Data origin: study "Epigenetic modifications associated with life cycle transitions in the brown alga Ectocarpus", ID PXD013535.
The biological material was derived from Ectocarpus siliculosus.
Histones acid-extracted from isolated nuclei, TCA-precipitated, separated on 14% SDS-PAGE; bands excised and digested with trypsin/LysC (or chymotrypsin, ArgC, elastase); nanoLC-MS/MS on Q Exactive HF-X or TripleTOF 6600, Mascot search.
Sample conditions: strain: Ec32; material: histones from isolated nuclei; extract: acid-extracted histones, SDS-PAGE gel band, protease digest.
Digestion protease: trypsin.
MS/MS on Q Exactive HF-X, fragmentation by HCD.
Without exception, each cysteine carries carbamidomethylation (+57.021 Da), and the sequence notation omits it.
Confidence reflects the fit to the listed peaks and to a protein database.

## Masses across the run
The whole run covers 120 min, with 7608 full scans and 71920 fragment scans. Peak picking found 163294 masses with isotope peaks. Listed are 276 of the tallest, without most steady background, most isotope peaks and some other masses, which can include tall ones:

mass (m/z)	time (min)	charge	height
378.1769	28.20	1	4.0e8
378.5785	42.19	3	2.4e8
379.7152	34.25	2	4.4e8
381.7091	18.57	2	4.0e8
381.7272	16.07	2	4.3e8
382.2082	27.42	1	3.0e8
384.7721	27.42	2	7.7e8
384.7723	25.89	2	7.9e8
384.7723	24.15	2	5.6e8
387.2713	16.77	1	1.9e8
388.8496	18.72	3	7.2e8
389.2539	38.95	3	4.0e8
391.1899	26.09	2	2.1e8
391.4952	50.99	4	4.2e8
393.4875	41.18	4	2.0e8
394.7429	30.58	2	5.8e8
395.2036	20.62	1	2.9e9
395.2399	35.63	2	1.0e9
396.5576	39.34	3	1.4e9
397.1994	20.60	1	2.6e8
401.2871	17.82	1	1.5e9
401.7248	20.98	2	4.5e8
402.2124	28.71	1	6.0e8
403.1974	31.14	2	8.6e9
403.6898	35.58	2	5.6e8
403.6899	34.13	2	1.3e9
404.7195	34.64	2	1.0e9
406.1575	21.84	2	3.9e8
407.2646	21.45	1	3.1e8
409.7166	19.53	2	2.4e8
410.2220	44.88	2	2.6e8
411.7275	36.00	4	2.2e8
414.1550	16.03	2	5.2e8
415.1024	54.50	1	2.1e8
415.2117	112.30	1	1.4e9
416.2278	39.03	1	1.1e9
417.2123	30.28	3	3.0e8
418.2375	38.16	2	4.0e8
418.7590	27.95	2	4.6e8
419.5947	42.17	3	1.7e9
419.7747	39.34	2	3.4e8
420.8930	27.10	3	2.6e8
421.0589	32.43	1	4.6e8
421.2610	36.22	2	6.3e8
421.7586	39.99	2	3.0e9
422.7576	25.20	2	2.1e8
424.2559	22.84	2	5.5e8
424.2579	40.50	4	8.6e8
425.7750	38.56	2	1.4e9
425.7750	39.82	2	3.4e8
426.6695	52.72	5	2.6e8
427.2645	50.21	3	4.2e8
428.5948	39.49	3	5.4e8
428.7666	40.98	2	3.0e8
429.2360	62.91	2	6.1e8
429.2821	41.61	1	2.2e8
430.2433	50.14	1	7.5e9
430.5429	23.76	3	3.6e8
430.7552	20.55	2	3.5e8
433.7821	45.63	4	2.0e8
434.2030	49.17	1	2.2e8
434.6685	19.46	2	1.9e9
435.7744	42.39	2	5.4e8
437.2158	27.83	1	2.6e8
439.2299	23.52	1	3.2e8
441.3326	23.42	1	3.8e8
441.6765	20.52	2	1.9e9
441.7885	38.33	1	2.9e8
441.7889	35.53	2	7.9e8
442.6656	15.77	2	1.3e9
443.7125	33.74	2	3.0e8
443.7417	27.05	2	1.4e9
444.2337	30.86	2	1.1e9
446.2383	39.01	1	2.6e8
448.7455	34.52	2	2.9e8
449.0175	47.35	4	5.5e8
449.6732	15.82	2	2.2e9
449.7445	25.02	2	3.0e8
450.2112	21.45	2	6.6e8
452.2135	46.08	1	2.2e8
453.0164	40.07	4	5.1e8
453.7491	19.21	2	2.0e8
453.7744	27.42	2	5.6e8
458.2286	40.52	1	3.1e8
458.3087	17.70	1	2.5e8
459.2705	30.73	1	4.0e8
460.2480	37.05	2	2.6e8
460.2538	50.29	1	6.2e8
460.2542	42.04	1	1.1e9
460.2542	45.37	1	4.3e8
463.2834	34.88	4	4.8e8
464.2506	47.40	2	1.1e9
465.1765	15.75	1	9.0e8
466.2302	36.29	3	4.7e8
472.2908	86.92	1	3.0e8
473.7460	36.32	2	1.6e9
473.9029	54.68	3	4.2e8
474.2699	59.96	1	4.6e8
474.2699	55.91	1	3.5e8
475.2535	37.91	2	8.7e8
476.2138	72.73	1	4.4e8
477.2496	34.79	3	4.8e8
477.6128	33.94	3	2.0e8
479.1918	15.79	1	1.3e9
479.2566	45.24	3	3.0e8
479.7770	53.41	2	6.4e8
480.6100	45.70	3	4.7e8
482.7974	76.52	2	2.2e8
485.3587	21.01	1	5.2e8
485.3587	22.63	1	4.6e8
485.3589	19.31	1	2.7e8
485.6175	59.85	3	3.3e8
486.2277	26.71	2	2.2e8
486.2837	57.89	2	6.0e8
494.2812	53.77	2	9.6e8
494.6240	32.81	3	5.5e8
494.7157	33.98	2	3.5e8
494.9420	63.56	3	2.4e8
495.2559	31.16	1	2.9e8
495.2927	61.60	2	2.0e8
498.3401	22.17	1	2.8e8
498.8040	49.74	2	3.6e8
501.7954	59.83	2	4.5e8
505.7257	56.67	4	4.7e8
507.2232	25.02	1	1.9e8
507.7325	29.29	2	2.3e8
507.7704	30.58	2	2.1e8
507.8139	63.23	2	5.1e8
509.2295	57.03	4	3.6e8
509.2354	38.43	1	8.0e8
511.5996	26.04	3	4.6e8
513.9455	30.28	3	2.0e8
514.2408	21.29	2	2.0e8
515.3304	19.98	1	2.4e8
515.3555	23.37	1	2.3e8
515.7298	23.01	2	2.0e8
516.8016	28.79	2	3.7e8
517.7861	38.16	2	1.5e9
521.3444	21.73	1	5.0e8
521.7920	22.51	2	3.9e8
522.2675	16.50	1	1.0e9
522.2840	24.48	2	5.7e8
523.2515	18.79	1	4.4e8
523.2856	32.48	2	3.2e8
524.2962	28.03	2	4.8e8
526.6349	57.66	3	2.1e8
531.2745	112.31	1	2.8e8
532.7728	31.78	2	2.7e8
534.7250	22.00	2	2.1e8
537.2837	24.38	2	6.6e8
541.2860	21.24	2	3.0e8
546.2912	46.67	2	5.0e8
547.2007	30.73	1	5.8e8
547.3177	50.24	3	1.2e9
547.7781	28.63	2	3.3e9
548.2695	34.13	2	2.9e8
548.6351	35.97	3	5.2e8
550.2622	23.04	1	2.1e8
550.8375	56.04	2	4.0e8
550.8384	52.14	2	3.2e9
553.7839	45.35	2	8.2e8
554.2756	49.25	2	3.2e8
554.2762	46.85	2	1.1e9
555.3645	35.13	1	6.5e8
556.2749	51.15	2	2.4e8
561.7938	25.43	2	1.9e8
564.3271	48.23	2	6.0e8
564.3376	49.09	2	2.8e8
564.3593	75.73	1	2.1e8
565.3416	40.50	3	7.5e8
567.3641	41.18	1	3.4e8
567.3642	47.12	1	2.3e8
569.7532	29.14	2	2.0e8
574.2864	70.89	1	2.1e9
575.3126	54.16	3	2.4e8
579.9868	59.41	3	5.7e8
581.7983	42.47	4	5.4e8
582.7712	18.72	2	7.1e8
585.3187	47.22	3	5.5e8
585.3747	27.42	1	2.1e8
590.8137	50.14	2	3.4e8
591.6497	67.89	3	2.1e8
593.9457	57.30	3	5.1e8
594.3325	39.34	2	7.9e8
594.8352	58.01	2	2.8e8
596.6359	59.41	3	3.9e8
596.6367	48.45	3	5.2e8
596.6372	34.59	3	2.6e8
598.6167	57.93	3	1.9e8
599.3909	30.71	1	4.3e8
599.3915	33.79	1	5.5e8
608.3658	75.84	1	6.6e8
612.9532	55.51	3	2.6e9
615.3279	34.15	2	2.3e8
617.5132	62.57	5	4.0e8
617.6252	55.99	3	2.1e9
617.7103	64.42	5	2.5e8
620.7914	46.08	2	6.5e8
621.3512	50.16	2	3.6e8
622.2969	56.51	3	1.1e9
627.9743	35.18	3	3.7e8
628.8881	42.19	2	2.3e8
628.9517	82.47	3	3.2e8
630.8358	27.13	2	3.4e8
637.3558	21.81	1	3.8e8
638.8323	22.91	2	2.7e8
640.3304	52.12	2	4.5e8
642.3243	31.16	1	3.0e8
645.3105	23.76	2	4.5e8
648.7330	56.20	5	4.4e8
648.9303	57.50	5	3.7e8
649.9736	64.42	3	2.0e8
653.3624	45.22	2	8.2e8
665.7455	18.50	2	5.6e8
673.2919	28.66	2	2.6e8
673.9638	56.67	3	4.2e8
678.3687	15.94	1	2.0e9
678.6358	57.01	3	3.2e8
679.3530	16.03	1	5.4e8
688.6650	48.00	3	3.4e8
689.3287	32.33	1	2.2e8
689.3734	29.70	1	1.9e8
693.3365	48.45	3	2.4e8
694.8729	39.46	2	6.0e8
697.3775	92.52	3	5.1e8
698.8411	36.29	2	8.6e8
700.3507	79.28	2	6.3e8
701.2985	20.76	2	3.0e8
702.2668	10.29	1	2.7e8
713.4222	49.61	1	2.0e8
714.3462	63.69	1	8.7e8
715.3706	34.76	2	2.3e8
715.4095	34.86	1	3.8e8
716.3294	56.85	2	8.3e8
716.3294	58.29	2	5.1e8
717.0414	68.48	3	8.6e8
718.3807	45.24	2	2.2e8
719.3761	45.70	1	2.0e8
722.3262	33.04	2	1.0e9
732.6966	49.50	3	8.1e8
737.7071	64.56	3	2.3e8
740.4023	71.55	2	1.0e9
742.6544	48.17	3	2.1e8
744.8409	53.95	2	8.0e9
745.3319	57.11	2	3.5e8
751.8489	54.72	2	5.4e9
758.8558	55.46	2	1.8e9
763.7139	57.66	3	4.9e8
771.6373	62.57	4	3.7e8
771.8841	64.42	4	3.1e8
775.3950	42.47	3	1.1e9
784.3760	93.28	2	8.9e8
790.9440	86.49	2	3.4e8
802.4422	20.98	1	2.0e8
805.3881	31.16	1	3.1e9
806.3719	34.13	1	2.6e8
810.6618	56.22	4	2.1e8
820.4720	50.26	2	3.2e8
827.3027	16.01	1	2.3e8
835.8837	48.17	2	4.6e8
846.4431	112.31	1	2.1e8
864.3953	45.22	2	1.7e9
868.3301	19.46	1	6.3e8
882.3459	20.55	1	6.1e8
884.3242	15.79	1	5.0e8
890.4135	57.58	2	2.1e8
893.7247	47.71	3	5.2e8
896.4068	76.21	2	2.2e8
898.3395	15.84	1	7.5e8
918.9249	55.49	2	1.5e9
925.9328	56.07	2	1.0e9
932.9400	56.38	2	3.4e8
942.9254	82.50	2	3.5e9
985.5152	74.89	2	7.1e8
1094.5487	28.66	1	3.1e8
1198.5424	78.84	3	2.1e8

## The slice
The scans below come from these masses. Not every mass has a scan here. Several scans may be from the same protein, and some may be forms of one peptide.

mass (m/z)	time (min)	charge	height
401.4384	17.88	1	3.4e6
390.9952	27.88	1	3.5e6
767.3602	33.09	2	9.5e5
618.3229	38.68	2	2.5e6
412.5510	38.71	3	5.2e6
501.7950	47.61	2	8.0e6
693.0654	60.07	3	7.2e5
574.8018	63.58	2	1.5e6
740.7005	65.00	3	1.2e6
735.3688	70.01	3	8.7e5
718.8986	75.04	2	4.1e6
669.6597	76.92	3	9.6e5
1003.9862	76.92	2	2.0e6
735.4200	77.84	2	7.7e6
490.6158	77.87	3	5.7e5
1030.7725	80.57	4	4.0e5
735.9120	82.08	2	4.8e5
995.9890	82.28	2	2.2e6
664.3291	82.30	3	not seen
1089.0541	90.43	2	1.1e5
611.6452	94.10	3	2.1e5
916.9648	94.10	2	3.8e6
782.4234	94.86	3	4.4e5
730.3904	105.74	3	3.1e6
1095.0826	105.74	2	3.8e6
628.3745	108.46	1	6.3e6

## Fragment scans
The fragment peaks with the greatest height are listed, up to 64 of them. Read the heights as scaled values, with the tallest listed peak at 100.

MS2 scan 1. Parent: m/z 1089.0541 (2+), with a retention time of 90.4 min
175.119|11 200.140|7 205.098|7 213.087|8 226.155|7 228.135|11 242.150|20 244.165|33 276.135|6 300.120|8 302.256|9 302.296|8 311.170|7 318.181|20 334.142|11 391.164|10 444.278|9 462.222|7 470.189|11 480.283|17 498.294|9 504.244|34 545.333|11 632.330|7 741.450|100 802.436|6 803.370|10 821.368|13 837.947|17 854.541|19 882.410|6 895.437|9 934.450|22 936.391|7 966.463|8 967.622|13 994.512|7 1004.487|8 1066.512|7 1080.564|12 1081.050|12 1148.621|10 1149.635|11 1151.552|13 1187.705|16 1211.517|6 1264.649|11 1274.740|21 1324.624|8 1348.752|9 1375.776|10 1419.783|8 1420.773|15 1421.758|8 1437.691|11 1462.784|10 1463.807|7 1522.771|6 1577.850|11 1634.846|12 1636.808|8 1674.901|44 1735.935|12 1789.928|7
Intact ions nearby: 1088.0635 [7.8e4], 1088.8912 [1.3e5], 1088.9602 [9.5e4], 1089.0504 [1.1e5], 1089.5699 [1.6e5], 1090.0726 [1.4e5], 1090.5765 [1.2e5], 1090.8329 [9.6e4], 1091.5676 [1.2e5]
Candidate peptides:
1) IQLDADTGVLFSDVAGIDEAK [0.90]
Source protein: ATP-dependent zinc metalloprotease FtsH (ftsH, D1J722)
Peaks accounted for: y(4) at 462.22 | y(6) at 632.33 | y(8) at 802.44 | y(10) at 1004.49 | y(11) at 1151.55 | y(12) at 1264.65 | y(16) at 1636.81 | b(2) at 242.15 | y(2)-H2O at 200.14 | b(9)-H2O at 895.44

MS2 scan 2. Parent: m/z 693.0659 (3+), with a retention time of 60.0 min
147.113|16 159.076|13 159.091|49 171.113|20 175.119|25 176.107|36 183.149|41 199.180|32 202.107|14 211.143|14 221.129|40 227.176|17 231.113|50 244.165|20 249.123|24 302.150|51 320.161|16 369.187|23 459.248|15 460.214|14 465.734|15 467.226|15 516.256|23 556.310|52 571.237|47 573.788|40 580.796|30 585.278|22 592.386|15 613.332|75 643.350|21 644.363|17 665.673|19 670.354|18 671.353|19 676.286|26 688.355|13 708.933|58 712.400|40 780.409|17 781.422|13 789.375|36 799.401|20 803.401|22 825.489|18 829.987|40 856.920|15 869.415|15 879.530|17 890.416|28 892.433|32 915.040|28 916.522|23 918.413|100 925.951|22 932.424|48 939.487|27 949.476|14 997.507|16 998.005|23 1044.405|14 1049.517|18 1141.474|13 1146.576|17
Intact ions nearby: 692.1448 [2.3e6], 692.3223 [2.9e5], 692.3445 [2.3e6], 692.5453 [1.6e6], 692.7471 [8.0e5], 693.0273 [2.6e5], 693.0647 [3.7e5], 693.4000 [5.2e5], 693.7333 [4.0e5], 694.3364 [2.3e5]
Candidate peptides:
1) FTAVGANPPKGVIIVGPPGTGK [0.90]
Source protein: ATP-dependent zinc metalloprotease FtsH (ftsH, D1J722)
Peaks accounted for: y(1) at 147.11 | y(6) at 556.31 | y(7) at 613.33 | y(8) at 712.40 | y(9) at 825.49 | y(15)++ at 708.93 | y(18)++ at 829.99 | y(19)++ at 879.53 | y(20)++ at 915.04 | b(2) at 249.12 | b(3) at 320.16 | b(2)-H2O at 231.11 | b(3)-H2O at 302.15 | a(2) at 221.13 | int(PPKGVI) at 592.39

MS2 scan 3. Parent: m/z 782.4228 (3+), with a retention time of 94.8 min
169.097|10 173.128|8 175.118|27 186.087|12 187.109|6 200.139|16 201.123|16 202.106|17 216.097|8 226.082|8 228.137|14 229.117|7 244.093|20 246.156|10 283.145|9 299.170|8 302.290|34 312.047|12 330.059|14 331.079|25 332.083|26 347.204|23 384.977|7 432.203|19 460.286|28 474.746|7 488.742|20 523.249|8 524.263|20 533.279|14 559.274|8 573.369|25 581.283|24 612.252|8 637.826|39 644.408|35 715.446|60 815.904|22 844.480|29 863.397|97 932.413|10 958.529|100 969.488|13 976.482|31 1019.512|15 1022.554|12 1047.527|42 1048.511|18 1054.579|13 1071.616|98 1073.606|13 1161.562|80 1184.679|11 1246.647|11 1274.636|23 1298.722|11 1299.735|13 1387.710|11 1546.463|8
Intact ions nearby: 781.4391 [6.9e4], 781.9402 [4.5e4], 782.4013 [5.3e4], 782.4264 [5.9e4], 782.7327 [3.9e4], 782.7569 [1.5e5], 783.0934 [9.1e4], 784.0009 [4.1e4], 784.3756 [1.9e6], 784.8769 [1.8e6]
Candidate peptides:
1) RTAGFSGADLANILNEAAILTAR [0.99]
Source protein: ATP-dependent zinc metalloprotease FtsH (ftsH, D1J722)
Peaks accounted for: y(1) at 175.12 | y(2) at 246.16 | y(3) at 347.20 | y(4) at 460.29 | y(5) at 573.37 | y(6) at 644.41 | y(7) at 715.45 | y(8) at 844.48 | y(9) at 958.53 | y(10) at 1071.62 | y(11) at 1184.68 | y(12) at 1298.72 | b(5) at 533.28 | b(9) at 863.40 | b(9)++ at 432.20 | b(10) at 976.48 | b(10)++ at 488.74 | b(11) at 1047.53 | b(11)++ at 524.26 | b(12) at 1161.56 | b(12)++ at 581.28 | b(13) at 1274.64 | b(13)++ at 637.83 | b(14) at 1387.71 | b(16)++ at 815.90 | y(10)-NH3 at 1054.58 | a(13) at 1246.65 | int(AN) at 186.09 | int(DL-CO) at 201.12 | int(SGA) at 216.10 | int(NE-H2O) at 226.08 | int(DL) at 229.12 | int(NE) at 244.09 | int(LAN) at 299.17 | y(12) 13C at 1299.74

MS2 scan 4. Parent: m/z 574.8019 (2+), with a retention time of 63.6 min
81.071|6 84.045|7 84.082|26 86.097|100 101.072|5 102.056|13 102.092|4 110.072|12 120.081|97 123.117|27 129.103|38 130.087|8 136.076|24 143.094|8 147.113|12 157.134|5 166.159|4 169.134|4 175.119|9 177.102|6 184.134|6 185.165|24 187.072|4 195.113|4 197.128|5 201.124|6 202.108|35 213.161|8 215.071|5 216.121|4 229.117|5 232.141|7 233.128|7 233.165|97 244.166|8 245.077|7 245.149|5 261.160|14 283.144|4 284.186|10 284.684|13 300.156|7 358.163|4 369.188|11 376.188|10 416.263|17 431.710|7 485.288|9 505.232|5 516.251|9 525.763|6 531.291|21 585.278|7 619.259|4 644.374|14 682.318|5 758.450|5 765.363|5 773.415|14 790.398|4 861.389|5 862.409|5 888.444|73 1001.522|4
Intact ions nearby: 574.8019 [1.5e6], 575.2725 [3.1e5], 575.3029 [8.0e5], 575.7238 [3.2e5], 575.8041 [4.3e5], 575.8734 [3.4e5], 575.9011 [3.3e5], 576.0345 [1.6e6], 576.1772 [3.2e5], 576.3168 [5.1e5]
Candidate peptides:
1) FIDEIDAIGR [0.99]
Source protein: ATP-dependent zinc metalloprotease FtsH (ftsH, D1J722)
Peaks accounted for: y(1) at 175.12 | y(2) at 232.14 | y(4) at 416.26 | y(5) at 531.29 | y(6) at 644.37 | y(7) at 773.42 | y(8) at 888.44 | y(9) at 1001.52 | b(2) at 261.16 | b(3) at 376.19 | b(4) at 505.23 | a(2) at 233.17 | int(DA) at 187.07 | int(ID-CO) at 201.12 | int(ID) at 229.12 | int(DE) at 245.08 | int(IDA) at 300.16 | int(IDE) at 358.16 | imm E-H2O at 84.05 | imm L/I at 86.10 | imm E at 102.06 | imm F at 120.08

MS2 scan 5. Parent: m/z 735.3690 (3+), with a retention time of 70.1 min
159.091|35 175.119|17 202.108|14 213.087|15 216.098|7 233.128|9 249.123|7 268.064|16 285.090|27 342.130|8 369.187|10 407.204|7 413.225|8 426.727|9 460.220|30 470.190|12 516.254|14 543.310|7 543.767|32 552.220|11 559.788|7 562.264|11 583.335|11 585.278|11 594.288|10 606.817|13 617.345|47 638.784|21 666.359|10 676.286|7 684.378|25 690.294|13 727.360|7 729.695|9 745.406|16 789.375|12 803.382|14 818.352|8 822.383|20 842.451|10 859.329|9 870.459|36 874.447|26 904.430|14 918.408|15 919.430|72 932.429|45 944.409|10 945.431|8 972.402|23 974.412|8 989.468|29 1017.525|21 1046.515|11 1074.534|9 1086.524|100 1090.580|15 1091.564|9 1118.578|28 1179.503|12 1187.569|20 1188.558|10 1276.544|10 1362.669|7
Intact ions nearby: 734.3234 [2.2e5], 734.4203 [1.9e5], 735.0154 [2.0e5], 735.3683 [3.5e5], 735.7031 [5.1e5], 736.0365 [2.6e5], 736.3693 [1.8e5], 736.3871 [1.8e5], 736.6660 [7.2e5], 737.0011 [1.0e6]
Candidate peptides:
1) GRAQGLTWFTPDEQPLMTR [0.99]
Source protein: ATP-dependent zinc metalloprotease FtsH (ftsH, D1J722)
Peaks accounted for: y(1) at 175.12 | y(3) at 407.20 | y(5) at 617.35 | y(6) at 745.41 | y(7) at 874.45 | y(8) at 989.47 | y(9) at 1086.52 | y(9)++ at 543.77 | y(10) at 1187.57 | y(10)++ at 594.29 | b(4) at 413.23 | b(6) at 583.34 | b(7) at 684.38 | b(8) at 870.46 | b(9) at 1017.53 | b(10) at 1118.58 | b(10)++ at 559.79 | y(10)-H2O++ at 585.28 | b(7)-H2O at 666.36 | b(8)-H2O++ at 426.73 | a(10) at 1090.58 | precursor-NH3+++ at 729.70 | int(PD) at 213.09 | int(FT) at 249.12 | int(PDE) at 342.13 | int(PDEQ) at 470.19 | imm W at 159.09

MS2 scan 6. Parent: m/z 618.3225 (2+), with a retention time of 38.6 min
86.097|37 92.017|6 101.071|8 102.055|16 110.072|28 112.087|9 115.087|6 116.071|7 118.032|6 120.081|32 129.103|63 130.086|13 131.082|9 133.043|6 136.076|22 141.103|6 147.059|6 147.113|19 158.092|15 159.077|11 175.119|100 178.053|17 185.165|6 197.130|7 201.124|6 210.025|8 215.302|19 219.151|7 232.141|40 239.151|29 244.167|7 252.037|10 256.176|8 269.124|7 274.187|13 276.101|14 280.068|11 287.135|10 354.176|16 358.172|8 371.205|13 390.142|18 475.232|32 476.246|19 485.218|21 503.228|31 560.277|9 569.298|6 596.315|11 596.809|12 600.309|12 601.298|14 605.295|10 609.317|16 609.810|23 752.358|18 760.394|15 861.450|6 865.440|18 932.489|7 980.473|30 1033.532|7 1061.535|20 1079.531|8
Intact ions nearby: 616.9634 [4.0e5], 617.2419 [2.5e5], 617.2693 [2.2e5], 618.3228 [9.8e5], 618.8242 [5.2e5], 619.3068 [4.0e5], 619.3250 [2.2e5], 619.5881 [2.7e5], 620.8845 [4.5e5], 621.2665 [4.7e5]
Candidate peptides:
1) VRDLFETAER [0.99]
Source protein: ATP-dependent zinc metalloprotease FtsH (ftsH, D1J722)
Peaks accounted for: y(1) at 175.12 | y(4) at 476.25 | y(5) at 605.30 | y(6) at 752.36 | y(7) at 865.44 | y(8) at 980.47 | b(2) at 256.18 | b(3) at 371.21 | b(6) at 760.39 | b(7) at 861.45 | b(8) at 932.49 | b(9) at 1061.54 | y(1)-NH3 at 158.09 | y(2)-NH3 at 287.14 | y(3)-NH3 at 358.17 | y(9)-NH3++ at 560.28 | b(2)-NH3 at 239.15 | b(3)-NH3 at 354.18 | a(9) at 1033.53 | precursor-H2O++ at 609.32 | precursor-NH3++ at 609.81 | imm L/I at 86.10 | imm E at 102.06 | imm R-NH3 at 112.09 | imm F at 120.08

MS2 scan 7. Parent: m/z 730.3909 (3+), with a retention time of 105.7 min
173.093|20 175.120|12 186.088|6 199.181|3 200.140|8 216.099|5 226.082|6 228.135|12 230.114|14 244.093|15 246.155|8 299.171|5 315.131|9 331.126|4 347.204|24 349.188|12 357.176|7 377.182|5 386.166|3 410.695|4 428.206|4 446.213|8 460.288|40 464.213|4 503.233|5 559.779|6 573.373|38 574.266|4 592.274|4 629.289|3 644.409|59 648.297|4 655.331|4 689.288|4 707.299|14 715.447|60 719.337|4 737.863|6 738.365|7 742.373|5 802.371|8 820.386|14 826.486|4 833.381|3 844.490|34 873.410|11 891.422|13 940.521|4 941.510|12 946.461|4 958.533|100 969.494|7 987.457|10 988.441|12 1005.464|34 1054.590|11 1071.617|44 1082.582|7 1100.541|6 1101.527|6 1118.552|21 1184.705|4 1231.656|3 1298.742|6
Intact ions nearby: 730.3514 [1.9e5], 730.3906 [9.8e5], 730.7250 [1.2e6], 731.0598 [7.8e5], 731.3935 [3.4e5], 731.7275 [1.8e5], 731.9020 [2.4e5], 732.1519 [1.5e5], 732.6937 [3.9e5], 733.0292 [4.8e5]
Relative to scan 3, the neutral mass is about 156.10 Da lighter. Shared peaks include scan 3's y(5), y(6), y(7), y(8), y(9), y(10), y(11) and y(12). Shifted by that mass: that scan's b(5) to 377.18 (b(4) here), b(9) to 707.30 (b(8) here), b(10) to 820.39 (b(9) here), b(11) to 891.42 (b(10) here), b(12) to 1005.46 (b(11) here).
Candidate peptides:
1) TAGFSGADLANILNEAAILTAR [0.99]
Source protein: ATP-dependent zinc metalloprotease FtsH (ftsH, D1J722)
Peaks accounted for: y(1) at 175.12 | y(2) at 246.16 | y(3) at 347.20 | y(4) at 460.29 | y(5) at 573.37 | y(6) at 644.41 | y(7) at 715.45 | y(8) at 844.49 | y(9) at 958.53 | y(10) at 1071.62 | y(11) at 1184.71 | y(12) at 1298.74 | b(2) at 173.09 | b(3) at 230.11 | b(4) at 377.18 | b(5) at 464.21 | b(7) at 592.27 | b(8) at 707.30 | b(9) at 820.39 | b(10) at 891.42 | b(11) at 1005.46 | b(12) at 1118.55 | y(8)-H2O at 826.49 | y(9)-H2O at 940.52 | y(9)-NH3 at 941.51 | y(10)-NH3 at 1054.59 | b(7)-H2O at 574.27 | b(8)-H2O at 689.29 | b(9)-H2O at 802.37 | b(10)-H2O at 873.41 | b(11)-H2O at 987.46 | b(11)-NH3 at 988.44 | b(12)-H2O at 1100.54 | b(12)-NH3 at 1101.53 | a(4) at 349.19 | int(AN) at 186.09 | int(NI-CO) at 200.14 | int(SGA) at 216.10 | int(NE-H2O) at 226.08 | int(NI) at 228.14 | int(NE) at 244.09 | int(LAN) at 299.17 | int(NEA) at 315.13 | int(SGAD) at 331.13 | int(LNE) at 357.18 | int(NEAA) at 386.17

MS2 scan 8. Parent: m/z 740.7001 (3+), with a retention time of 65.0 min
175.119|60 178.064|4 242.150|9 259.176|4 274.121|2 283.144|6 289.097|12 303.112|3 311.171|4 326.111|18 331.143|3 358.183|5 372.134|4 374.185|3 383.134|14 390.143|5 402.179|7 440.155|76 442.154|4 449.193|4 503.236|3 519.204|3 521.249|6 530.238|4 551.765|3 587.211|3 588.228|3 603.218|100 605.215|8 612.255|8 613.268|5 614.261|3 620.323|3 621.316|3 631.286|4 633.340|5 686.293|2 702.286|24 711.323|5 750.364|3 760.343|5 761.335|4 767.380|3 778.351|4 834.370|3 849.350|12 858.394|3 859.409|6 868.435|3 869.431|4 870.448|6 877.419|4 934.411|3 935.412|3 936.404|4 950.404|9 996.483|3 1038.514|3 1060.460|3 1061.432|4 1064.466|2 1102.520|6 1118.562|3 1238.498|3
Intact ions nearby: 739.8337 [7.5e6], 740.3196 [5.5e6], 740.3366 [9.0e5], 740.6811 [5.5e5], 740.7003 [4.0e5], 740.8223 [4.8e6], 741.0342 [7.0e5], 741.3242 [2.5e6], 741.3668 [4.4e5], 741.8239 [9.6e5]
Relative to scan 5, this peptide measures about 15.99 Da heavier. Shared peaks include that scan's b(8), b(10) and y(1). Shifted by that mass, divided by the ion's charge: that scan's y(5) to 633.34, y(9) to 1102.52, y(9)++ to 551.77.
Candidate peptides:
1) GRAQGLTWFTPDEQPLM[Oxidation]TR [0.90]
Source protein: ATP-dependent zinc metalloprotease FtsH (ftsH, D1J722)
Peaks accounted for: y(1) at 175.12 | y(5) at 633.34 | y(8)++ at 503.24 | y(9) at 1102.52 | y(9)++ at 551.77 | b(8) at 870.45 | b(10) at 1118.56 | y(9)-CH4SO at 1038.51 | y(12)-NH3++ at 760.34

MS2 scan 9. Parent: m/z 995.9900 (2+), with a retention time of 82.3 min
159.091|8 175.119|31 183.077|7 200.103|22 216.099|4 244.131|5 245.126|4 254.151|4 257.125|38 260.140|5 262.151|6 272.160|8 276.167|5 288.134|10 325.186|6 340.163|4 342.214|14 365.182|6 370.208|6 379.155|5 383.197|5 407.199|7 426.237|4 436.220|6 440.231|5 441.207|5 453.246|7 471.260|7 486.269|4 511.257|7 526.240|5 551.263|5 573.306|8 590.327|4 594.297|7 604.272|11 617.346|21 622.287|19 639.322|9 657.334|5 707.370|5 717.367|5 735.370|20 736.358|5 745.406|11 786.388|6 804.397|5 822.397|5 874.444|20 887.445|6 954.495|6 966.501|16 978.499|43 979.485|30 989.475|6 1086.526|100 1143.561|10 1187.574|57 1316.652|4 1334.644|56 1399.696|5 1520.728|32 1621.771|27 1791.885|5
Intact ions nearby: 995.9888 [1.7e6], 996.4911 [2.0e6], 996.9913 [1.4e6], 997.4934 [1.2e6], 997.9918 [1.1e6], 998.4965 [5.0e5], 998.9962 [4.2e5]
Relative to scan 5, the neutral mass is about 213.12 Da lighter. Shared peaks include scan 5's y(1), y(5), y(6), y(7), y(8), y(9), y(10) and y(10)++. Moved by the same mass: scan 5's b(4) to 200.10 (b(2) here), b(6) to 370.21 (b(4) here), b(7) to 471.26 (b(5) here), b(8) to 657.33 (b(6) here), b(9) to 804.40 (b(7) here).
Candidate peptides:
1) AQGLTWFTPDEQPLMTR [0.99]
Source protein: ATP-dependent zinc metalloprotease FtsH (ftsH, D1J722)
Peaks accounted for: y(1) at 175.12 | y(2) at 276.17 | y(5) at 617.35 | y(6) at 745.41 | y(7) at 874.44 | y(8) at 989.48 | y(9) at 1086.53 | y(10) at 1187.57 | y(10)++ at 594.30 | y(11) at 1334.64 | y(12) at 1520.73 | y(13) at 1621.77 | y(15) at 1791.89 | b(2) at 200.10 | b(3) at 257.13 | b(4) at 370.21 | b(5) at 471.26 | b(6) at 657.33 | b(7) at 804.40 | b(2)-NH3 at 183.08 | b(5)-H2O at 453.25 | b(6)-H2O at 639.32 | b(7)-H2O at 786.39 | b(8)-H2O at 887.45 | a(4) at 342.21 | int(GLT-H2O) at 254.15 | int(TW-CO) at 260.14 | int(GLT) at 272.16 | int(TW) at 288.13 | imm W at 159.09

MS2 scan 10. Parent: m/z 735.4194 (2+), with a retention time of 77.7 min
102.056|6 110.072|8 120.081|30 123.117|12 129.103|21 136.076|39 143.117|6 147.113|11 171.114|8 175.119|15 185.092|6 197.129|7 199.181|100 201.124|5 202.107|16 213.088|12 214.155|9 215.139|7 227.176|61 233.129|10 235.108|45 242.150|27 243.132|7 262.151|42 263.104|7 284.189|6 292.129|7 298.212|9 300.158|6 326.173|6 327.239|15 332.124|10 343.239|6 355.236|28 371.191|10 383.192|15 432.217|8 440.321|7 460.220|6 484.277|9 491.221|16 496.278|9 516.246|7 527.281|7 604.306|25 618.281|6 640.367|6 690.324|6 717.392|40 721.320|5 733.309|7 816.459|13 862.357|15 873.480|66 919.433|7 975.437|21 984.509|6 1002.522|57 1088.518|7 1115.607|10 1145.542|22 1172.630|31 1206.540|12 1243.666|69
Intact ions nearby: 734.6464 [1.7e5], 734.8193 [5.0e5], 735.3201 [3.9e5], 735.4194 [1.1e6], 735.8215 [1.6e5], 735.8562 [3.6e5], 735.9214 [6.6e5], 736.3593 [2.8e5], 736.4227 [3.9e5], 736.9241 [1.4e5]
Candidate peptides:
1) IIAGLEGVLLNDSR [0.99]
Source protein: ATP-dependent zinc metalloprotease FtsH (ftsH, D1J722)
Peaks accounted for: y(1) at 175.12 | y(2) at 262.15 | y(4) at 491.22 | y(5) at 604.31 | y(6) at 717.39 | y(7) at 816.46 | y(8) at 873.48 | y(9) at 1002.52 | y(10) at 1115.61 | y(11) at 1172.63 | y(12) at 1243.67 | b(2) at 227.18 | b(3) at 298.21 | b(4) at 355.24 | y(9)-H2O at 984.51 | a(2) at 199.18 | a(4) at 327.24 | int(GL-CO) at 143.12 | int(GL) at 171.11 | int(IAG) at 242.15 | int(GLE) at 300.16 | int(AGLE) at 371.19 | imm E at 102.06

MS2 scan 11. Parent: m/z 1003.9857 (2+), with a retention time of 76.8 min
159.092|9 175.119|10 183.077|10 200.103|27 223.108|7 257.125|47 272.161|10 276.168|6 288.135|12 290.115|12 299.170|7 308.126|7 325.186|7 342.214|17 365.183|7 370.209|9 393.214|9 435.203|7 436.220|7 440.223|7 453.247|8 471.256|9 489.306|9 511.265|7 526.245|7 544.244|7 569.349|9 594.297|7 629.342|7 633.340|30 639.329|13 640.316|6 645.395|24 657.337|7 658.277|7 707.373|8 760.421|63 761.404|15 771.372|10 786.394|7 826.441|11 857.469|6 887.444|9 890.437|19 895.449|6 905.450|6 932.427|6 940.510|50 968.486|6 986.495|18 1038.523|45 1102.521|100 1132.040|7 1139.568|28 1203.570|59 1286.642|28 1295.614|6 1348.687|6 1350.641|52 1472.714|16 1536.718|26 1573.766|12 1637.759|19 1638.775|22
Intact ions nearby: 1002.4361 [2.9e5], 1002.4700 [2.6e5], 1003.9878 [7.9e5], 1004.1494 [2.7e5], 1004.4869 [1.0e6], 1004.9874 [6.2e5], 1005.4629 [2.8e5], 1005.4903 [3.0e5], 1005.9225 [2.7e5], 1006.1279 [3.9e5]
Against scan 9, this peptide measures about 15.99 Da heavier. The peaks in common include that scan's b(2), b(3), b(4), b(5), b(6), y(1) and y(2). Moved by the same mass: scan 9's y(5) to 633.34, y(6) to 761.40, y(7) to 890.44, y(9) to 1102.52, y(10) to 1203.57.
Candidate peptides:
1) AQGLTWFTPDEQPLM[Oxidation]TR [0.99]
Source protein: ATP-dependent zinc metalloprotease FtsH (ftsH, D1J722)
Peaks accounted for: y(1) at 175.12 | y(2) at 276.17 | y(5) at 633.34 | y(6) at 761.40 | y(7) at 890.44 | y(9) at 1102.52 | y(10) at 1203.57 | y(11) at 1350.64 | y(12) at 1536.72 | y(13) at 1637.76 | b(2) at 200.10 | b(3) at 257.13 | b(4) at 370.21 | b(5) at 471.26 | b(6) at 657.34 | b(8) at 905.45 | y(7)-CH4SO at 826.44 | y(9)-CH4SO at 1038.52 | y(10)-CH4SO at 1139.57 | y(11)-CH4SO at 1286.64 | y(12)-CH4SO at 1472.71 | y(13)-CH4SO at 1573.77 | b(2)-NH3 at 183.08 | b(5)-H2O at 453.25 | b(6)-H2O at 639.33 | b(6)-NH3 at 640.32 | b(7)-H2O at 786.39 | b(8)-H2O at 887.44 | a(4) at 342.21 | a(6) at 629.34 | int(GLT) at 272.16 | int(TW) at 288.14 | int(QGL) at 299.17 | int(TWF) at 435.20 | imm W at 159.09 | y(13) 13C at 1638.78

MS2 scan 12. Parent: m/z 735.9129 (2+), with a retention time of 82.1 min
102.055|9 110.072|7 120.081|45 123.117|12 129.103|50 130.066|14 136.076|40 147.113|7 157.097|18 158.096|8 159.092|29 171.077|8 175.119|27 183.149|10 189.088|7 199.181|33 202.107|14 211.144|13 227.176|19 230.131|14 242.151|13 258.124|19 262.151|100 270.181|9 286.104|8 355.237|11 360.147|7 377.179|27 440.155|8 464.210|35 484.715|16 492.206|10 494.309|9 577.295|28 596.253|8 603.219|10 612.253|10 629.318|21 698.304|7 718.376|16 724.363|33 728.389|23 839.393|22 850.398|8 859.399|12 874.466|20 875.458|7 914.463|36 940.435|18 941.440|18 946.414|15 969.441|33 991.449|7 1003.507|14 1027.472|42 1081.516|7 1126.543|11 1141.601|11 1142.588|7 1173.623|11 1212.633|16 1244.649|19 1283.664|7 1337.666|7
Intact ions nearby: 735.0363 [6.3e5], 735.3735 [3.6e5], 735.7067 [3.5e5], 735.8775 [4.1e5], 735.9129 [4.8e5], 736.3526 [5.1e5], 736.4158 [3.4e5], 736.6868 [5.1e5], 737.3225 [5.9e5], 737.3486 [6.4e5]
Relative to scan 10, this peptide measures about 0.99 Da heavier. The peaks in common include that scan's b(2), b(4), y(1) and y(2). Shifted by that mass: that scan's y(4) to 492.21, y(6) to 718.38, y(8) to 874.47, y(9) to 1003.51, y(11) to 1173.62.
Candidate peptides:
1) IIAGLEGVLLN[Deamidated]DSR [0.99]
Source protein: ATP-dependent zinc metalloprotease FtsH (ftsH, D1J722)
Peaks accounted for: y(1) at 175.12 | y(2) at 262.15 | y(3) at 377.18 | y(4) at 492.21 | y(6) at 718.38 | y(8) at 874.47 | y(9) at 1003.51 | y(11) at 1173.62 | y(12) at 1244.65 | b(2) at 227.18 | b(4) at 355.24 | a(2) at 199.18 | int(IAG) at 242.15 | int(GVL) at 270.18 | imm E at 102.06

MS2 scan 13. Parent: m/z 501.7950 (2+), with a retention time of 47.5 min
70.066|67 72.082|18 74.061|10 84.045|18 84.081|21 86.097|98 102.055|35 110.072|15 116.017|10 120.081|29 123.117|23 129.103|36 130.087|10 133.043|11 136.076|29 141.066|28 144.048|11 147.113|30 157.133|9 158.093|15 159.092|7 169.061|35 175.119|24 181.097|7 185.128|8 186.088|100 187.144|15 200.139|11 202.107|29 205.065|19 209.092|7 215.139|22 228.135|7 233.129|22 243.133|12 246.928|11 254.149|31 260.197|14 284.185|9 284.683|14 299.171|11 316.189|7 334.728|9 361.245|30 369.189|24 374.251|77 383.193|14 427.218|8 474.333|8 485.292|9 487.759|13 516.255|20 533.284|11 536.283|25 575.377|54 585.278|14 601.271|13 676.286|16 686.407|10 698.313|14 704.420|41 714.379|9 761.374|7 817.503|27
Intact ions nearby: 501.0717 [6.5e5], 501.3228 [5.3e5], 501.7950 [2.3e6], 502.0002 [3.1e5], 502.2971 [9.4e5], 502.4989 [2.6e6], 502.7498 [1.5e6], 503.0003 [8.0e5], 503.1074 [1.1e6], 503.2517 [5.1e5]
Candidate peptides:
1) ANLETITIK [0.99]
Source protein: ATP-dependent zinc metalloprotease FtsH (ftsH, D1J722)
Peaks accounted for: y(1) at 147.11 | y(2) at 260.20 | y(3) at 361.25 | y(4) at 474.33 | y(5) at 575.38 | y(6) at 704.42 | y(7) at 817.50 | b(2) at 186.09 | b(3) at 299.17 | y(1)-H2O at 129.10 | y(1)-NH3 at 130.09 | y(6)-H2O at 686.41 | b(2)-NH3 at 169.06 | a(2) at 158.09 | int(TIT) at 316.19 | imm T at 74.06 | imm E-H2O at 84.05 | imm K-NH3 at 84.08 | imm L/I at 86.10 | imm E at 102.06

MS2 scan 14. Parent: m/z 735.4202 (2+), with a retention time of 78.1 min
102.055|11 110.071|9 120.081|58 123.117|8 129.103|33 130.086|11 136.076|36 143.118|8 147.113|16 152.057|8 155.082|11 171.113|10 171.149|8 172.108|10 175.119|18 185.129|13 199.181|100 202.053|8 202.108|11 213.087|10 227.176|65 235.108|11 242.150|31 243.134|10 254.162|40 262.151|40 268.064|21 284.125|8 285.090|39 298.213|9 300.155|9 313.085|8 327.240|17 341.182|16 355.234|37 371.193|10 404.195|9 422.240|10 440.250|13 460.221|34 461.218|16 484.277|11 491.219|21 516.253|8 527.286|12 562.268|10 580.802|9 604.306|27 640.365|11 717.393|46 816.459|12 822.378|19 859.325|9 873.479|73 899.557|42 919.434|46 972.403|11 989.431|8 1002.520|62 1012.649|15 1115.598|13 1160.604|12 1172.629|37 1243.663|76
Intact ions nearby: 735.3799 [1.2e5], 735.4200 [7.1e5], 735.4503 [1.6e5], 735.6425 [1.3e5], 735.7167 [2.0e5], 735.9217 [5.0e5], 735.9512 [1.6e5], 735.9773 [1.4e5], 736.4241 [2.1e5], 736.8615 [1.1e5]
The same precursor as scan 10 and at about the same time. The peaks in common include that scan's y(5), y(6), y(7), y(8), y(9), y(10), y(11) and y(12).
Candidate peptides:
1) IIAGLEGVLLNDSR [0.99]
Source protein: ATP-dependent zinc metalloprotease FtsH (ftsH, D1J722)
Peaks accounted for: y(1) at 175.12 | y(2) at 262.15 | y(4) at 491.22 | y(5) at 604.31 | y(6) at 717.39 | y(7) at 816.46 | y(8) at 873.48 | y(9) at 1002.52 | y(10) at 1115.60 | y(11) at 1172.63 | y(12) at 1243.66 | b(2) at 227.18 | b(3) at 298.21 | b(4) at 355.23 | a(2) at 199.18 | a(4) at 327.24 | int(GL-CO) at 143.12 | int(GL) at 171.11 | int(IA) at 185.13 | int(IAG) at 242.15 | int(LE) at 243.13 | int(GLE) at 300.16 | int(AGLE) at 371.19 | imm E at 102.06

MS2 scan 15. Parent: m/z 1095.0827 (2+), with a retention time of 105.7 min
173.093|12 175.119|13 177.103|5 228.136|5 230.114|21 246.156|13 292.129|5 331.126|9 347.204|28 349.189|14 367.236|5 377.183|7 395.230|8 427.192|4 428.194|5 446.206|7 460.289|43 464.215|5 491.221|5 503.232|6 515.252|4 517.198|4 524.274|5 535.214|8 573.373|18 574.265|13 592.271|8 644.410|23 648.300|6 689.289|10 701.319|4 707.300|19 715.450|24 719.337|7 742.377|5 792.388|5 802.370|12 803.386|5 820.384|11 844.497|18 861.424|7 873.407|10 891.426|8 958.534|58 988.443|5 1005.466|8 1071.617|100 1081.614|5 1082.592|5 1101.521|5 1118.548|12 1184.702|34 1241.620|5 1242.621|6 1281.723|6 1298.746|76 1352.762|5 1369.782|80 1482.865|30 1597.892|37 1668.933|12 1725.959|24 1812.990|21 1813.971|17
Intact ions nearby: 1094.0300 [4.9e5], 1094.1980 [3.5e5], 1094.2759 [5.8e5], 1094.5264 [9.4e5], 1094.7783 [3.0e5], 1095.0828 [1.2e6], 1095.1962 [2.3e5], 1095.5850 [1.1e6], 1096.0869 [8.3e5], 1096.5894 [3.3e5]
The same neutral mass as scan 7, in a different charge state and at about the same time. Recurring here: that scan's y(5), y(6), y(7), y(8), y(9), y(10), y(11) and y(12).
Candidate peptides:
1) TAGFSGADLANILNEAAILTAR [0.99]
Source protein: ATP-dependent zinc metalloprotease FtsH (ftsH, D1J722)
Peaks accounted for: y(1) at 175.12 | y(2) at 246.16 | y(3) at 347.20 | y(4) at 460.29 | y(5) at 573.37 | y(6) at 644.41 | y(7) at 715.45 | y(8) at 844.50 | y(9) at 958.53 | y(10) at 1071.62 | y(11) at 1184.70 | y(12) at 1298.75 | y(13) at 1369.78 | y(14) at 1482.87 | y(15) at 1597.89 | y(16) at 1668.93 | y(17) at 1725.96 | y(18) at 1812.99 | b(2) at 173.09 | b(3) at 230.11 | b(4) at 377.18 | b(5) at 464.22 | b(7) at 592.27 | b(8) at 707.30 | b(9) at 820.38 | b(10) at 891.43 | b(11) at 1005.47 | b(12) at 1118.55 | y(12)-NH3 at 1281.72 | y(13)-NH3 at 1352.76 | b(5)-H2O at 446.21 | b(7)-H2O at 574.27 | b(8)-H2O at 689.29 | b(9)-H2O at 802.37 | b(10)-H2O at 873.41 | b(11)-NH3 at 988.44 | b(12)-NH3 at 1101.52 | a(4) at 349.19 | a(9) at 792.39 | int(NI) at 228.14 | int(GFS) at 292.13 | int(SGAD) at 331.13

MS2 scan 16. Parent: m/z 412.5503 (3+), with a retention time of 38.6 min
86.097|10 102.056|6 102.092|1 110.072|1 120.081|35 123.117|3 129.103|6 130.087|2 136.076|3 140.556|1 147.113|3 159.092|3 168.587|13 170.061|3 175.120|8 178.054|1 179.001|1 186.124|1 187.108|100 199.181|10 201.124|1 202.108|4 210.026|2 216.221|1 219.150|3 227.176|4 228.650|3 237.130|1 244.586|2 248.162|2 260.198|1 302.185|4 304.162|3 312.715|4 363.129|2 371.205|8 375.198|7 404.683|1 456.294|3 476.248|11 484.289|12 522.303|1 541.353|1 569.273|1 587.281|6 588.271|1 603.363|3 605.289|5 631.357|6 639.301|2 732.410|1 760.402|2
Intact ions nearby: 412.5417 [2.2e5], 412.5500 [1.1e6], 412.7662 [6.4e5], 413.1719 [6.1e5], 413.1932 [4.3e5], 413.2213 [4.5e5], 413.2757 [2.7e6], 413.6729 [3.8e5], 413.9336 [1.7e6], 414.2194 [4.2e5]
The same neutral mass as scan 6, in a different charge state and at about the same time. Recurring here: that scan's b(3), b(6), y(1), y(4) and y(5).
Candidate peptides:
1) VRDLFETAER [0.99]
Source protein: ATP-dependent zinc metalloprotease FtsH (ftsH, D1J722)
Peaks accounted for: y(1) at 175.12 | y(2) at 304.16 | y(3) at 375.20 | y(4) at 476.25 | y(5) at 605.29 | b(3) at 371.21 | b(4) at 484.29 | b(5) at 631.36 | b(6) at 760.40 | y(5)-H2O at 587.28 | a(4) at 456.29 | a(5) at 603.36 | a(6) at 732.41 | imm L/I at 86.10 | imm E at 102.06 | imm F at 120.08

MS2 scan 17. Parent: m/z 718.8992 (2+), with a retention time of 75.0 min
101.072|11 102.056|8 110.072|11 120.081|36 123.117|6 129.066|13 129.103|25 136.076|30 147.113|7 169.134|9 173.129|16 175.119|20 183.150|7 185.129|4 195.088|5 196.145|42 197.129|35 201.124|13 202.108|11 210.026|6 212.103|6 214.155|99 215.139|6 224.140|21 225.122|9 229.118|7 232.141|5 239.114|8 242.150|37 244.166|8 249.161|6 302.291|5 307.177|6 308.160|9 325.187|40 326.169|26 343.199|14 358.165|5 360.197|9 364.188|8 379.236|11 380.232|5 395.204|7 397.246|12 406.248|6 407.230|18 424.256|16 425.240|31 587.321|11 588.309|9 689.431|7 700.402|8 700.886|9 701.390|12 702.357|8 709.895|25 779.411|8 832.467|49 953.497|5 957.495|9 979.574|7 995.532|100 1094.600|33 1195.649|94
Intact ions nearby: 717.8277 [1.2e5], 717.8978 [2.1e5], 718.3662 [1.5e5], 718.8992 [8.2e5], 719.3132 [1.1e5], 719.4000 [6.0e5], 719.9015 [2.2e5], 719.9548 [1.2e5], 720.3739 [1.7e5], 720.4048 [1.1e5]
Candidate peptides:
1) QITVYLPNIYGR [0.99]
Source protein: ATP-dependent zinc metalloprotease FtsH (ftsH, D1J722)
Peaks accounted for: y(1) at 175.12 | y(2) at 232.14 | y(3) at 395.20 | y(6)++ at 360.20 | y(7) at 832.47 | y(8) at 995.53 | y(9) at 1094.60 | y(10) at 1195.65 | b(2) at 242.15 | b(3) at 343.20 | y(6)-NH3 at 702.36 | b(2)-H2O at 224.14 | b(2)-NH3 at 225.12 | b(3)-H2O at 325.19 | b(3)-NH3 at 326.17 | b(4)-H2O at 424.26 | b(4)-NH3 at 425.24 | b(5)-H2O at 587.32 | b(5)-NH3 at 588.31 | b(6)-H2O at 700.40 | b(6)-NH3 at 701.39 | a(1) at 101.07 | a(2) at 214.16 | precursor-H2O++ at 709.90 | int(TV-CO) at 173.13 | int(IT-H2O) at 197.13 | int(TV) at 201.12 | int(PN) at 212.10 | int(IT) at 215.14 | int(TVY) at 364.19 | imm Y at 136.08

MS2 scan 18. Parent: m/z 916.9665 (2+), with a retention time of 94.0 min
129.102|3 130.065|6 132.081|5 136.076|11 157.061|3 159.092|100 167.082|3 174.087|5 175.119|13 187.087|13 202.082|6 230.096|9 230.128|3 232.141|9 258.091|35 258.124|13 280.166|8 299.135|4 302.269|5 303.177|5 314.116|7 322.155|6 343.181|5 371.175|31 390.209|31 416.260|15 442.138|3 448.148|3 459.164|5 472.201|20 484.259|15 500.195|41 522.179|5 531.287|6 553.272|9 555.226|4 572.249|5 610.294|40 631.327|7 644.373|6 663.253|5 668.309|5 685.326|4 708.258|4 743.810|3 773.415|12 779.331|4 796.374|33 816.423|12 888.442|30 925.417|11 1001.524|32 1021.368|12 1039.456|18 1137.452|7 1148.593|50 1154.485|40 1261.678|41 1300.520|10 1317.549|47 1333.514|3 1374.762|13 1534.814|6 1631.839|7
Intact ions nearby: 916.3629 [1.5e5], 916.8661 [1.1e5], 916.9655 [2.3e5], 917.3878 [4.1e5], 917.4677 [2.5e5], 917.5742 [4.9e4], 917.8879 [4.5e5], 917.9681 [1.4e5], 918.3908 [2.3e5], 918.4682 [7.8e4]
Compared with scan 4, this peptide measures about 684.33 Da heavier. Shared peaks include scan 4's y(1), y(2), y(4), y(5), y(6), y(7), y(8) and y(9).
Candidate peptides:
1) NSPCILFIDEIDAIGR [0.99]
Source protein: ATP-dependent zinc metalloprotease FtsH (ftsH, D1J722)
Peaks accounted for: y(1) at 175.12 | y(2) at 232.14 | y(4) at 416.26 | y(5) at 531.29 | y(6) at 644.37 | y(7) at 773.42 | y(8) at 888.44 | y(9) at 1001.52 | y(10) at 1148.59 | y(11) at 1261.68 | y(12) at 1374.76 | y(14) at 1631.84 | y(14)++ at 816.42 | b(2) at 202.08 | b(3) at 299.14 | b(4) at 459.16 | b(5) at 572.25 | b(4)-NH3 at 442.14 | b(5)-NH3 at 555.23 | b(6)-NH3 at 668.31 | a(2) at 174.09 | int(PCI) at 371.18 | int(PCIL) at 484.26 | int(PCILF) at 631.33

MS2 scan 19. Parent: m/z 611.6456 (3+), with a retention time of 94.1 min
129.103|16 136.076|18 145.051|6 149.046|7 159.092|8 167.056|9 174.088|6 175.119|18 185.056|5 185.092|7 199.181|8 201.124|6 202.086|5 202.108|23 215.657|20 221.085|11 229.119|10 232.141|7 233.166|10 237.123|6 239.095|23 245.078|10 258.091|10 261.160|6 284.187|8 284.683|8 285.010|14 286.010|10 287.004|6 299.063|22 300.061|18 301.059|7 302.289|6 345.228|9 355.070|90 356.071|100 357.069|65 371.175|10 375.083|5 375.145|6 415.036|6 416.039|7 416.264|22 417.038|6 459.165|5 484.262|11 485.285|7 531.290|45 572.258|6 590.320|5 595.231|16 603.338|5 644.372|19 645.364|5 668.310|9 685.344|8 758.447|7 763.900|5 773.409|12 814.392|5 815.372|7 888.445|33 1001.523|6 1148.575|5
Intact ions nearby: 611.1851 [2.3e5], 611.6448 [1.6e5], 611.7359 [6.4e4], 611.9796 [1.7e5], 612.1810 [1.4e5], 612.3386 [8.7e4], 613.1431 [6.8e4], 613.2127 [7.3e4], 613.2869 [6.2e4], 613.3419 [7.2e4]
The same neutral mass as scan 18, at another charge and at about the same time. Recurring here: scan 18's y(2), y(4), y(5), y(6), y(7), y(8), y(9) and y(10).
Candidate peptides:
1) NSPCILFIDEIDAIGR [0.99]
Source protein: ATP-dependent zinc metalloprotease FtsH (ftsH, D1J722)
Peaks accounted for: y(1) at 175.12 | y(2) at 232.14 | y(3) at 345.23 | y(4) at 416.26 | y(5) at 531.29 | y(6) at 644.37 | y(7) at 773.41 | y(8) at 888.45 | y(9) at 1001.52 | y(10) at 1148.58 | b(2) at 202.09 | b(4) at 459.17 | b(5) at 572.26 | b(6) at 685.34 | b(2)-NH3 at 185.06 | b(6)-NH3 at 668.31 | b(7)-H2O at 814.39 | b(7)-NH3 at 815.37 | a(2) at 174.09 | int(PCI) at 371.18 | int(PCIL) at 484.26

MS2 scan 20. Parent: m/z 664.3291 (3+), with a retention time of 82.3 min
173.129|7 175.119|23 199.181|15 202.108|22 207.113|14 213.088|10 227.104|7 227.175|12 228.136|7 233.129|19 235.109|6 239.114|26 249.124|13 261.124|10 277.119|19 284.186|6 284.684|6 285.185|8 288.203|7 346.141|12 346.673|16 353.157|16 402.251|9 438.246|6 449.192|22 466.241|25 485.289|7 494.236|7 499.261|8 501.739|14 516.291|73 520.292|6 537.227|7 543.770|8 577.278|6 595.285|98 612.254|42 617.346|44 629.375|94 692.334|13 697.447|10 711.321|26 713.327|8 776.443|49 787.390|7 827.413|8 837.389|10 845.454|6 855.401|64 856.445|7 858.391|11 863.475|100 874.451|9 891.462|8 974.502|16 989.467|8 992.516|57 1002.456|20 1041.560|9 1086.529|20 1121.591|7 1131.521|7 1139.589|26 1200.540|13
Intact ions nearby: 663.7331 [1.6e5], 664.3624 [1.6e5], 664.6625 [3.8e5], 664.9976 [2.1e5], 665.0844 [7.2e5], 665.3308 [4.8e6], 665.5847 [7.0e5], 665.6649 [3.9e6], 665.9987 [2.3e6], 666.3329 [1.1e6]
Same neutral mass as scan 9, at another charge and at about the same time. Recurring here: that scan's y(1), y(5), y(7), y(8) and y(9).
Candidate peptides:
1) AQGLTWFTPDEQPLMTR [0.90]
Source protein: ATP-dependent zinc metalloprotease FtsH (ftsH, D1J722)
Peaks accounted for: y(1) at 175.12 | y(4) at 520.29 | y(5) at 617.35 | y(7) at 874.45 | y(8) at 989.47 | y(9) at 1086.53 | y(9)++ at 543.77 | y(7)-H2O at 856.45 | b(3)-H2O at 239.11

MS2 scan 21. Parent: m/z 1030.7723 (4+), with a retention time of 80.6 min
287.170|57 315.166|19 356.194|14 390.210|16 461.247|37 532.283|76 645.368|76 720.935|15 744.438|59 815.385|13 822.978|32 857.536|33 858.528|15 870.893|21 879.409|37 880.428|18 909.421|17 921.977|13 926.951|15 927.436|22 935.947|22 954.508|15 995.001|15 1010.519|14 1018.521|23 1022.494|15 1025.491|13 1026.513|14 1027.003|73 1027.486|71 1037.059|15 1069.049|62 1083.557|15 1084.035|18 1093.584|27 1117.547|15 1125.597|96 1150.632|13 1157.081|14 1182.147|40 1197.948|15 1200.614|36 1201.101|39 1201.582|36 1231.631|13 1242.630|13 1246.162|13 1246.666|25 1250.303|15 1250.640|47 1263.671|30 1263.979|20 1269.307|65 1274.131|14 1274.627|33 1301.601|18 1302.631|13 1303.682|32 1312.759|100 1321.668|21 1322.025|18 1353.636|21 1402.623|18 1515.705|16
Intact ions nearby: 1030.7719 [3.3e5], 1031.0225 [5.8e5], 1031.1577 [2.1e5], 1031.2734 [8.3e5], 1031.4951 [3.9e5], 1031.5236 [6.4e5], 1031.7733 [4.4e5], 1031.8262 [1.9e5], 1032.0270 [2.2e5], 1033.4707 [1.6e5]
Candidate peptides:
1) GTGVGGTNDEREQTLNQILTEM[Oxidation]DGFKPTSGIIVIAATNR [0.90]
Source protein: ATP-dependent zinc metalloprotease FtsH (ftsH, D1J722)
Peaks accounted for: y(3) at 390.21 | y(4) at 461.25 | y(5) at 532.28 | y(6) at 645.37 | y(7) at 744.44 | y(13) at 1312.76 | y(14)++ at 720.94 | y(16)++ at 822.98 | y(19)++ at 1018.52 | y(20)++ at 1069.05 | y(21)++ at 1125.60 | y(22)++ at 1182.15 | y(23)++ at 1246.16 | y(34)+++ at 1250.30 | y(35)+++ at 1269.31 | b(4) at 315.17 | b(14) at 1402.62 | b(15) at 1515.71 | b(16)++ at 815.39 | b(17)++ at 879.41 | b(18)++ at 935.95 | y(20)-CH4SO++ at 1037.06 | b(17)-NH3++ at 870.89 | b(18)-H2O++ at 926.95 | b(18)-NH3++ at 927.44 | a(4) at 287.17 | precursor-NH3++++ at 1026.51 | int(LNQ) at 356.19 | y(23)++ 13C at 1246.67 | y(34)+++ 13C at 1250.64

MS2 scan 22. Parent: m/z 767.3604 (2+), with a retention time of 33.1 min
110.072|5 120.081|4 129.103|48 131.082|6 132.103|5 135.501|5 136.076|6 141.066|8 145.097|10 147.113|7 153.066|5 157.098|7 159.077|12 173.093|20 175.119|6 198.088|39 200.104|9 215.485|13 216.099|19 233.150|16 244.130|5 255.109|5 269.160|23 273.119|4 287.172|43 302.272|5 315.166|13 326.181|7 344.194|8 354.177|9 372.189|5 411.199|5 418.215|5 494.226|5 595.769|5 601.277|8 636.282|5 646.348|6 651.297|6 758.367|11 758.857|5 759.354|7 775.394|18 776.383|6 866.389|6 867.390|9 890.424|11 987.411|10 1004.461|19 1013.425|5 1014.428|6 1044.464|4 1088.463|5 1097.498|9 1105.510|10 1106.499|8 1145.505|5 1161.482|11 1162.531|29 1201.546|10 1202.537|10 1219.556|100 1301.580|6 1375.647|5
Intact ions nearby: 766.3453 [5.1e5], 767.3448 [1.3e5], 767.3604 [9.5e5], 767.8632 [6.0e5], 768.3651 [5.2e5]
Candidate peptides:
1) GTGVGGTNDEREQTL [0.99]
Source protein: ATP-dependent zinc metalloprotease FtsH (ftsH, D1J722)
Peaks accounted for: y(1) at 132.10 | y(2) at 233.15 | y(5) at 646.35 | y(6) at 775.39 | y(7) at 890.42 | y(8) at 1004.46 | y(9) at 1105.51 | y(10) at 1162.53 | y(11) at 1219.56 | y(13) at 1375.65 | b(2) at 159.08 | b(3) at 216.10 | b(4) at 315.17 | b(5) at 372.19 | b(11) at 1044.46 | b(13) at 1301.58 | b(13)++ at 651.30 | y(8)-NH3++ at 494.23 | y(10)-NH3 at 1145.51 | y(11)-H2O at 1201.55 | y(11)-NH3 at 1202.54 | y(11)-H2O++ at 601.28 | b(2)-H2O at 141.07 | b(3)-H2O at 198.09 | b(5)-H2O at 354.18 | b(6)-H2O at 411.20 | a(2) at 131.08 | a(4) at 287.17 | a(5) at 344.19 | precursor-H2O++ at 758.37 | precursor-NH3++ at 758.86 | int(GV-CO) at 129.10 | int(GV) at 157.10 | int(GTN-H2O) at 255.11 | int(GTN) at 273.12 | precursor-NH3++ 13C at 759.35

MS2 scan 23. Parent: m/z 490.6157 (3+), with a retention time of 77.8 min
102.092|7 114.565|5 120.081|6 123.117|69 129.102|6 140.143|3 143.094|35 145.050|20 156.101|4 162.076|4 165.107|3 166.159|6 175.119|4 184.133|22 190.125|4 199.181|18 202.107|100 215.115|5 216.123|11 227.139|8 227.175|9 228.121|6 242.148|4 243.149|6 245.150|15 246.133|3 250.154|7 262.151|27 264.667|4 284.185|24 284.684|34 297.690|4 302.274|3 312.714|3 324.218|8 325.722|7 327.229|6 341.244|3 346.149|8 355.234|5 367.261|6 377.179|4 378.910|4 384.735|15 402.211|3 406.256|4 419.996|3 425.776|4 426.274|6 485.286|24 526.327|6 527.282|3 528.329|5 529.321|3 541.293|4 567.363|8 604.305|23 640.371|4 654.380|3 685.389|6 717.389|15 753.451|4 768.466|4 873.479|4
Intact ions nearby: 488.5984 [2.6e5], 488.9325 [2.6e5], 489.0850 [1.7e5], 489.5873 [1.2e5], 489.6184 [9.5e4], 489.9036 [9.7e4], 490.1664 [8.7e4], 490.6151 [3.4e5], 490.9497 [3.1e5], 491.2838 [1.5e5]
Same neutral mass as scan 14, in a different charge state and at about the same time. Recurring here: scan 14's b(2), b(4), y(1), y(2), y(5), y(6) and y(8).
Candidate peptides:
1) IIAGLEGVLLNDSR [0.99]
Source protein: ATP-dependent zinc metalloprotease FtsH (ftsH, D1J722)
Peaks accounted for: y(1) at 175.12 | y(2) at 262.15 | y(3) at 377.18 | y(5) at 604.31 | y(6) at 717.39 | y(8) at 873.48 | b(2) at 227.18 | b(4) at 355.23 | b(7) at 654.38 | b(8) at 753.45 | a(2) at 199.18

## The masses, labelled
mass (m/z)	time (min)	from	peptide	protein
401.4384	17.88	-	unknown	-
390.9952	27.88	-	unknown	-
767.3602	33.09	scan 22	GTGVGGTNDEREQTL	ftsH
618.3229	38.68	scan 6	VRDLFETAER	ftsH
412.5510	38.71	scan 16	VRDLFETAER	ftsH
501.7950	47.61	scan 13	ANLETITIK	ftsH
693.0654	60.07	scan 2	FTAVGANPPKGVIIVGPPGTGK	ftsH
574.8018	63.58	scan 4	FIDEIDAIGR	ftsH
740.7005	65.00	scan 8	GRAQGLTWFTPDEQPLM[Oxidation]TR	ftsH
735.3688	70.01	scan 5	GRAQGLTWFTPDEQPLMTR	ftsH
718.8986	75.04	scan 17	QITVYLPNIYGR	ftsH
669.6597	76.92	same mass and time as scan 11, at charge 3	AQGLTWFTPDEQPLM[Oxidation]TR	ftsH
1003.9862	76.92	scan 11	AQGLTWFTPDEQPLM[Oxidation]TR	ftsH
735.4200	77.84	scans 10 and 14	IIAGLEGVLLNDSR	ftsH
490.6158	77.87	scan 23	IIAGLEGVLLNDSR	ftsH
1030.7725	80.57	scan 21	GTGVGGTNDEREQTLNQILTEM[Oxidation]DGFKPTSGIIVIAATNR	ftsH
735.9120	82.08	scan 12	IIAGLEGVLLN[Deamidated]DSR	ftsH
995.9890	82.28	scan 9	AQGLTWFTPDEQPLMTR	ftsH
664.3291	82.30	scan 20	AQGLTWFTPDEQPLMTR	ftsH
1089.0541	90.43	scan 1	IQLDADTGVLFSDVAGIDEAK	ftsH
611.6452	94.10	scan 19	NSPCILFIDEIDAIGR	ftsH
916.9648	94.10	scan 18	NSPCILFIDEIDAIGR	ftsH
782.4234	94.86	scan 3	RTAGFSGADLANILNEAAILTAR	ftsH
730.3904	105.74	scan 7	TAGFSGADLANILNEAAILTAR	ftsH
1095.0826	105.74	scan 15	TAGFSGADLANILNEAAILTAR	ftsH
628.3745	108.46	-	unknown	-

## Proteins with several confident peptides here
- Scans 1, 2, 3, 4, 5, 6, 7, 8, 9, 10, 11, 12, 13, 14, 15, 16, 17, 18, 19, 20, 21, 22 and 23: 14 peptides of ATP-dependent zinc metalloprotease FtsH (ftsH, D1J722). These scans cover residues 184-204, 220-241, 276-301, 304-342, 359-370, 395-426, 435-448 and 482-500 of its 661 residues.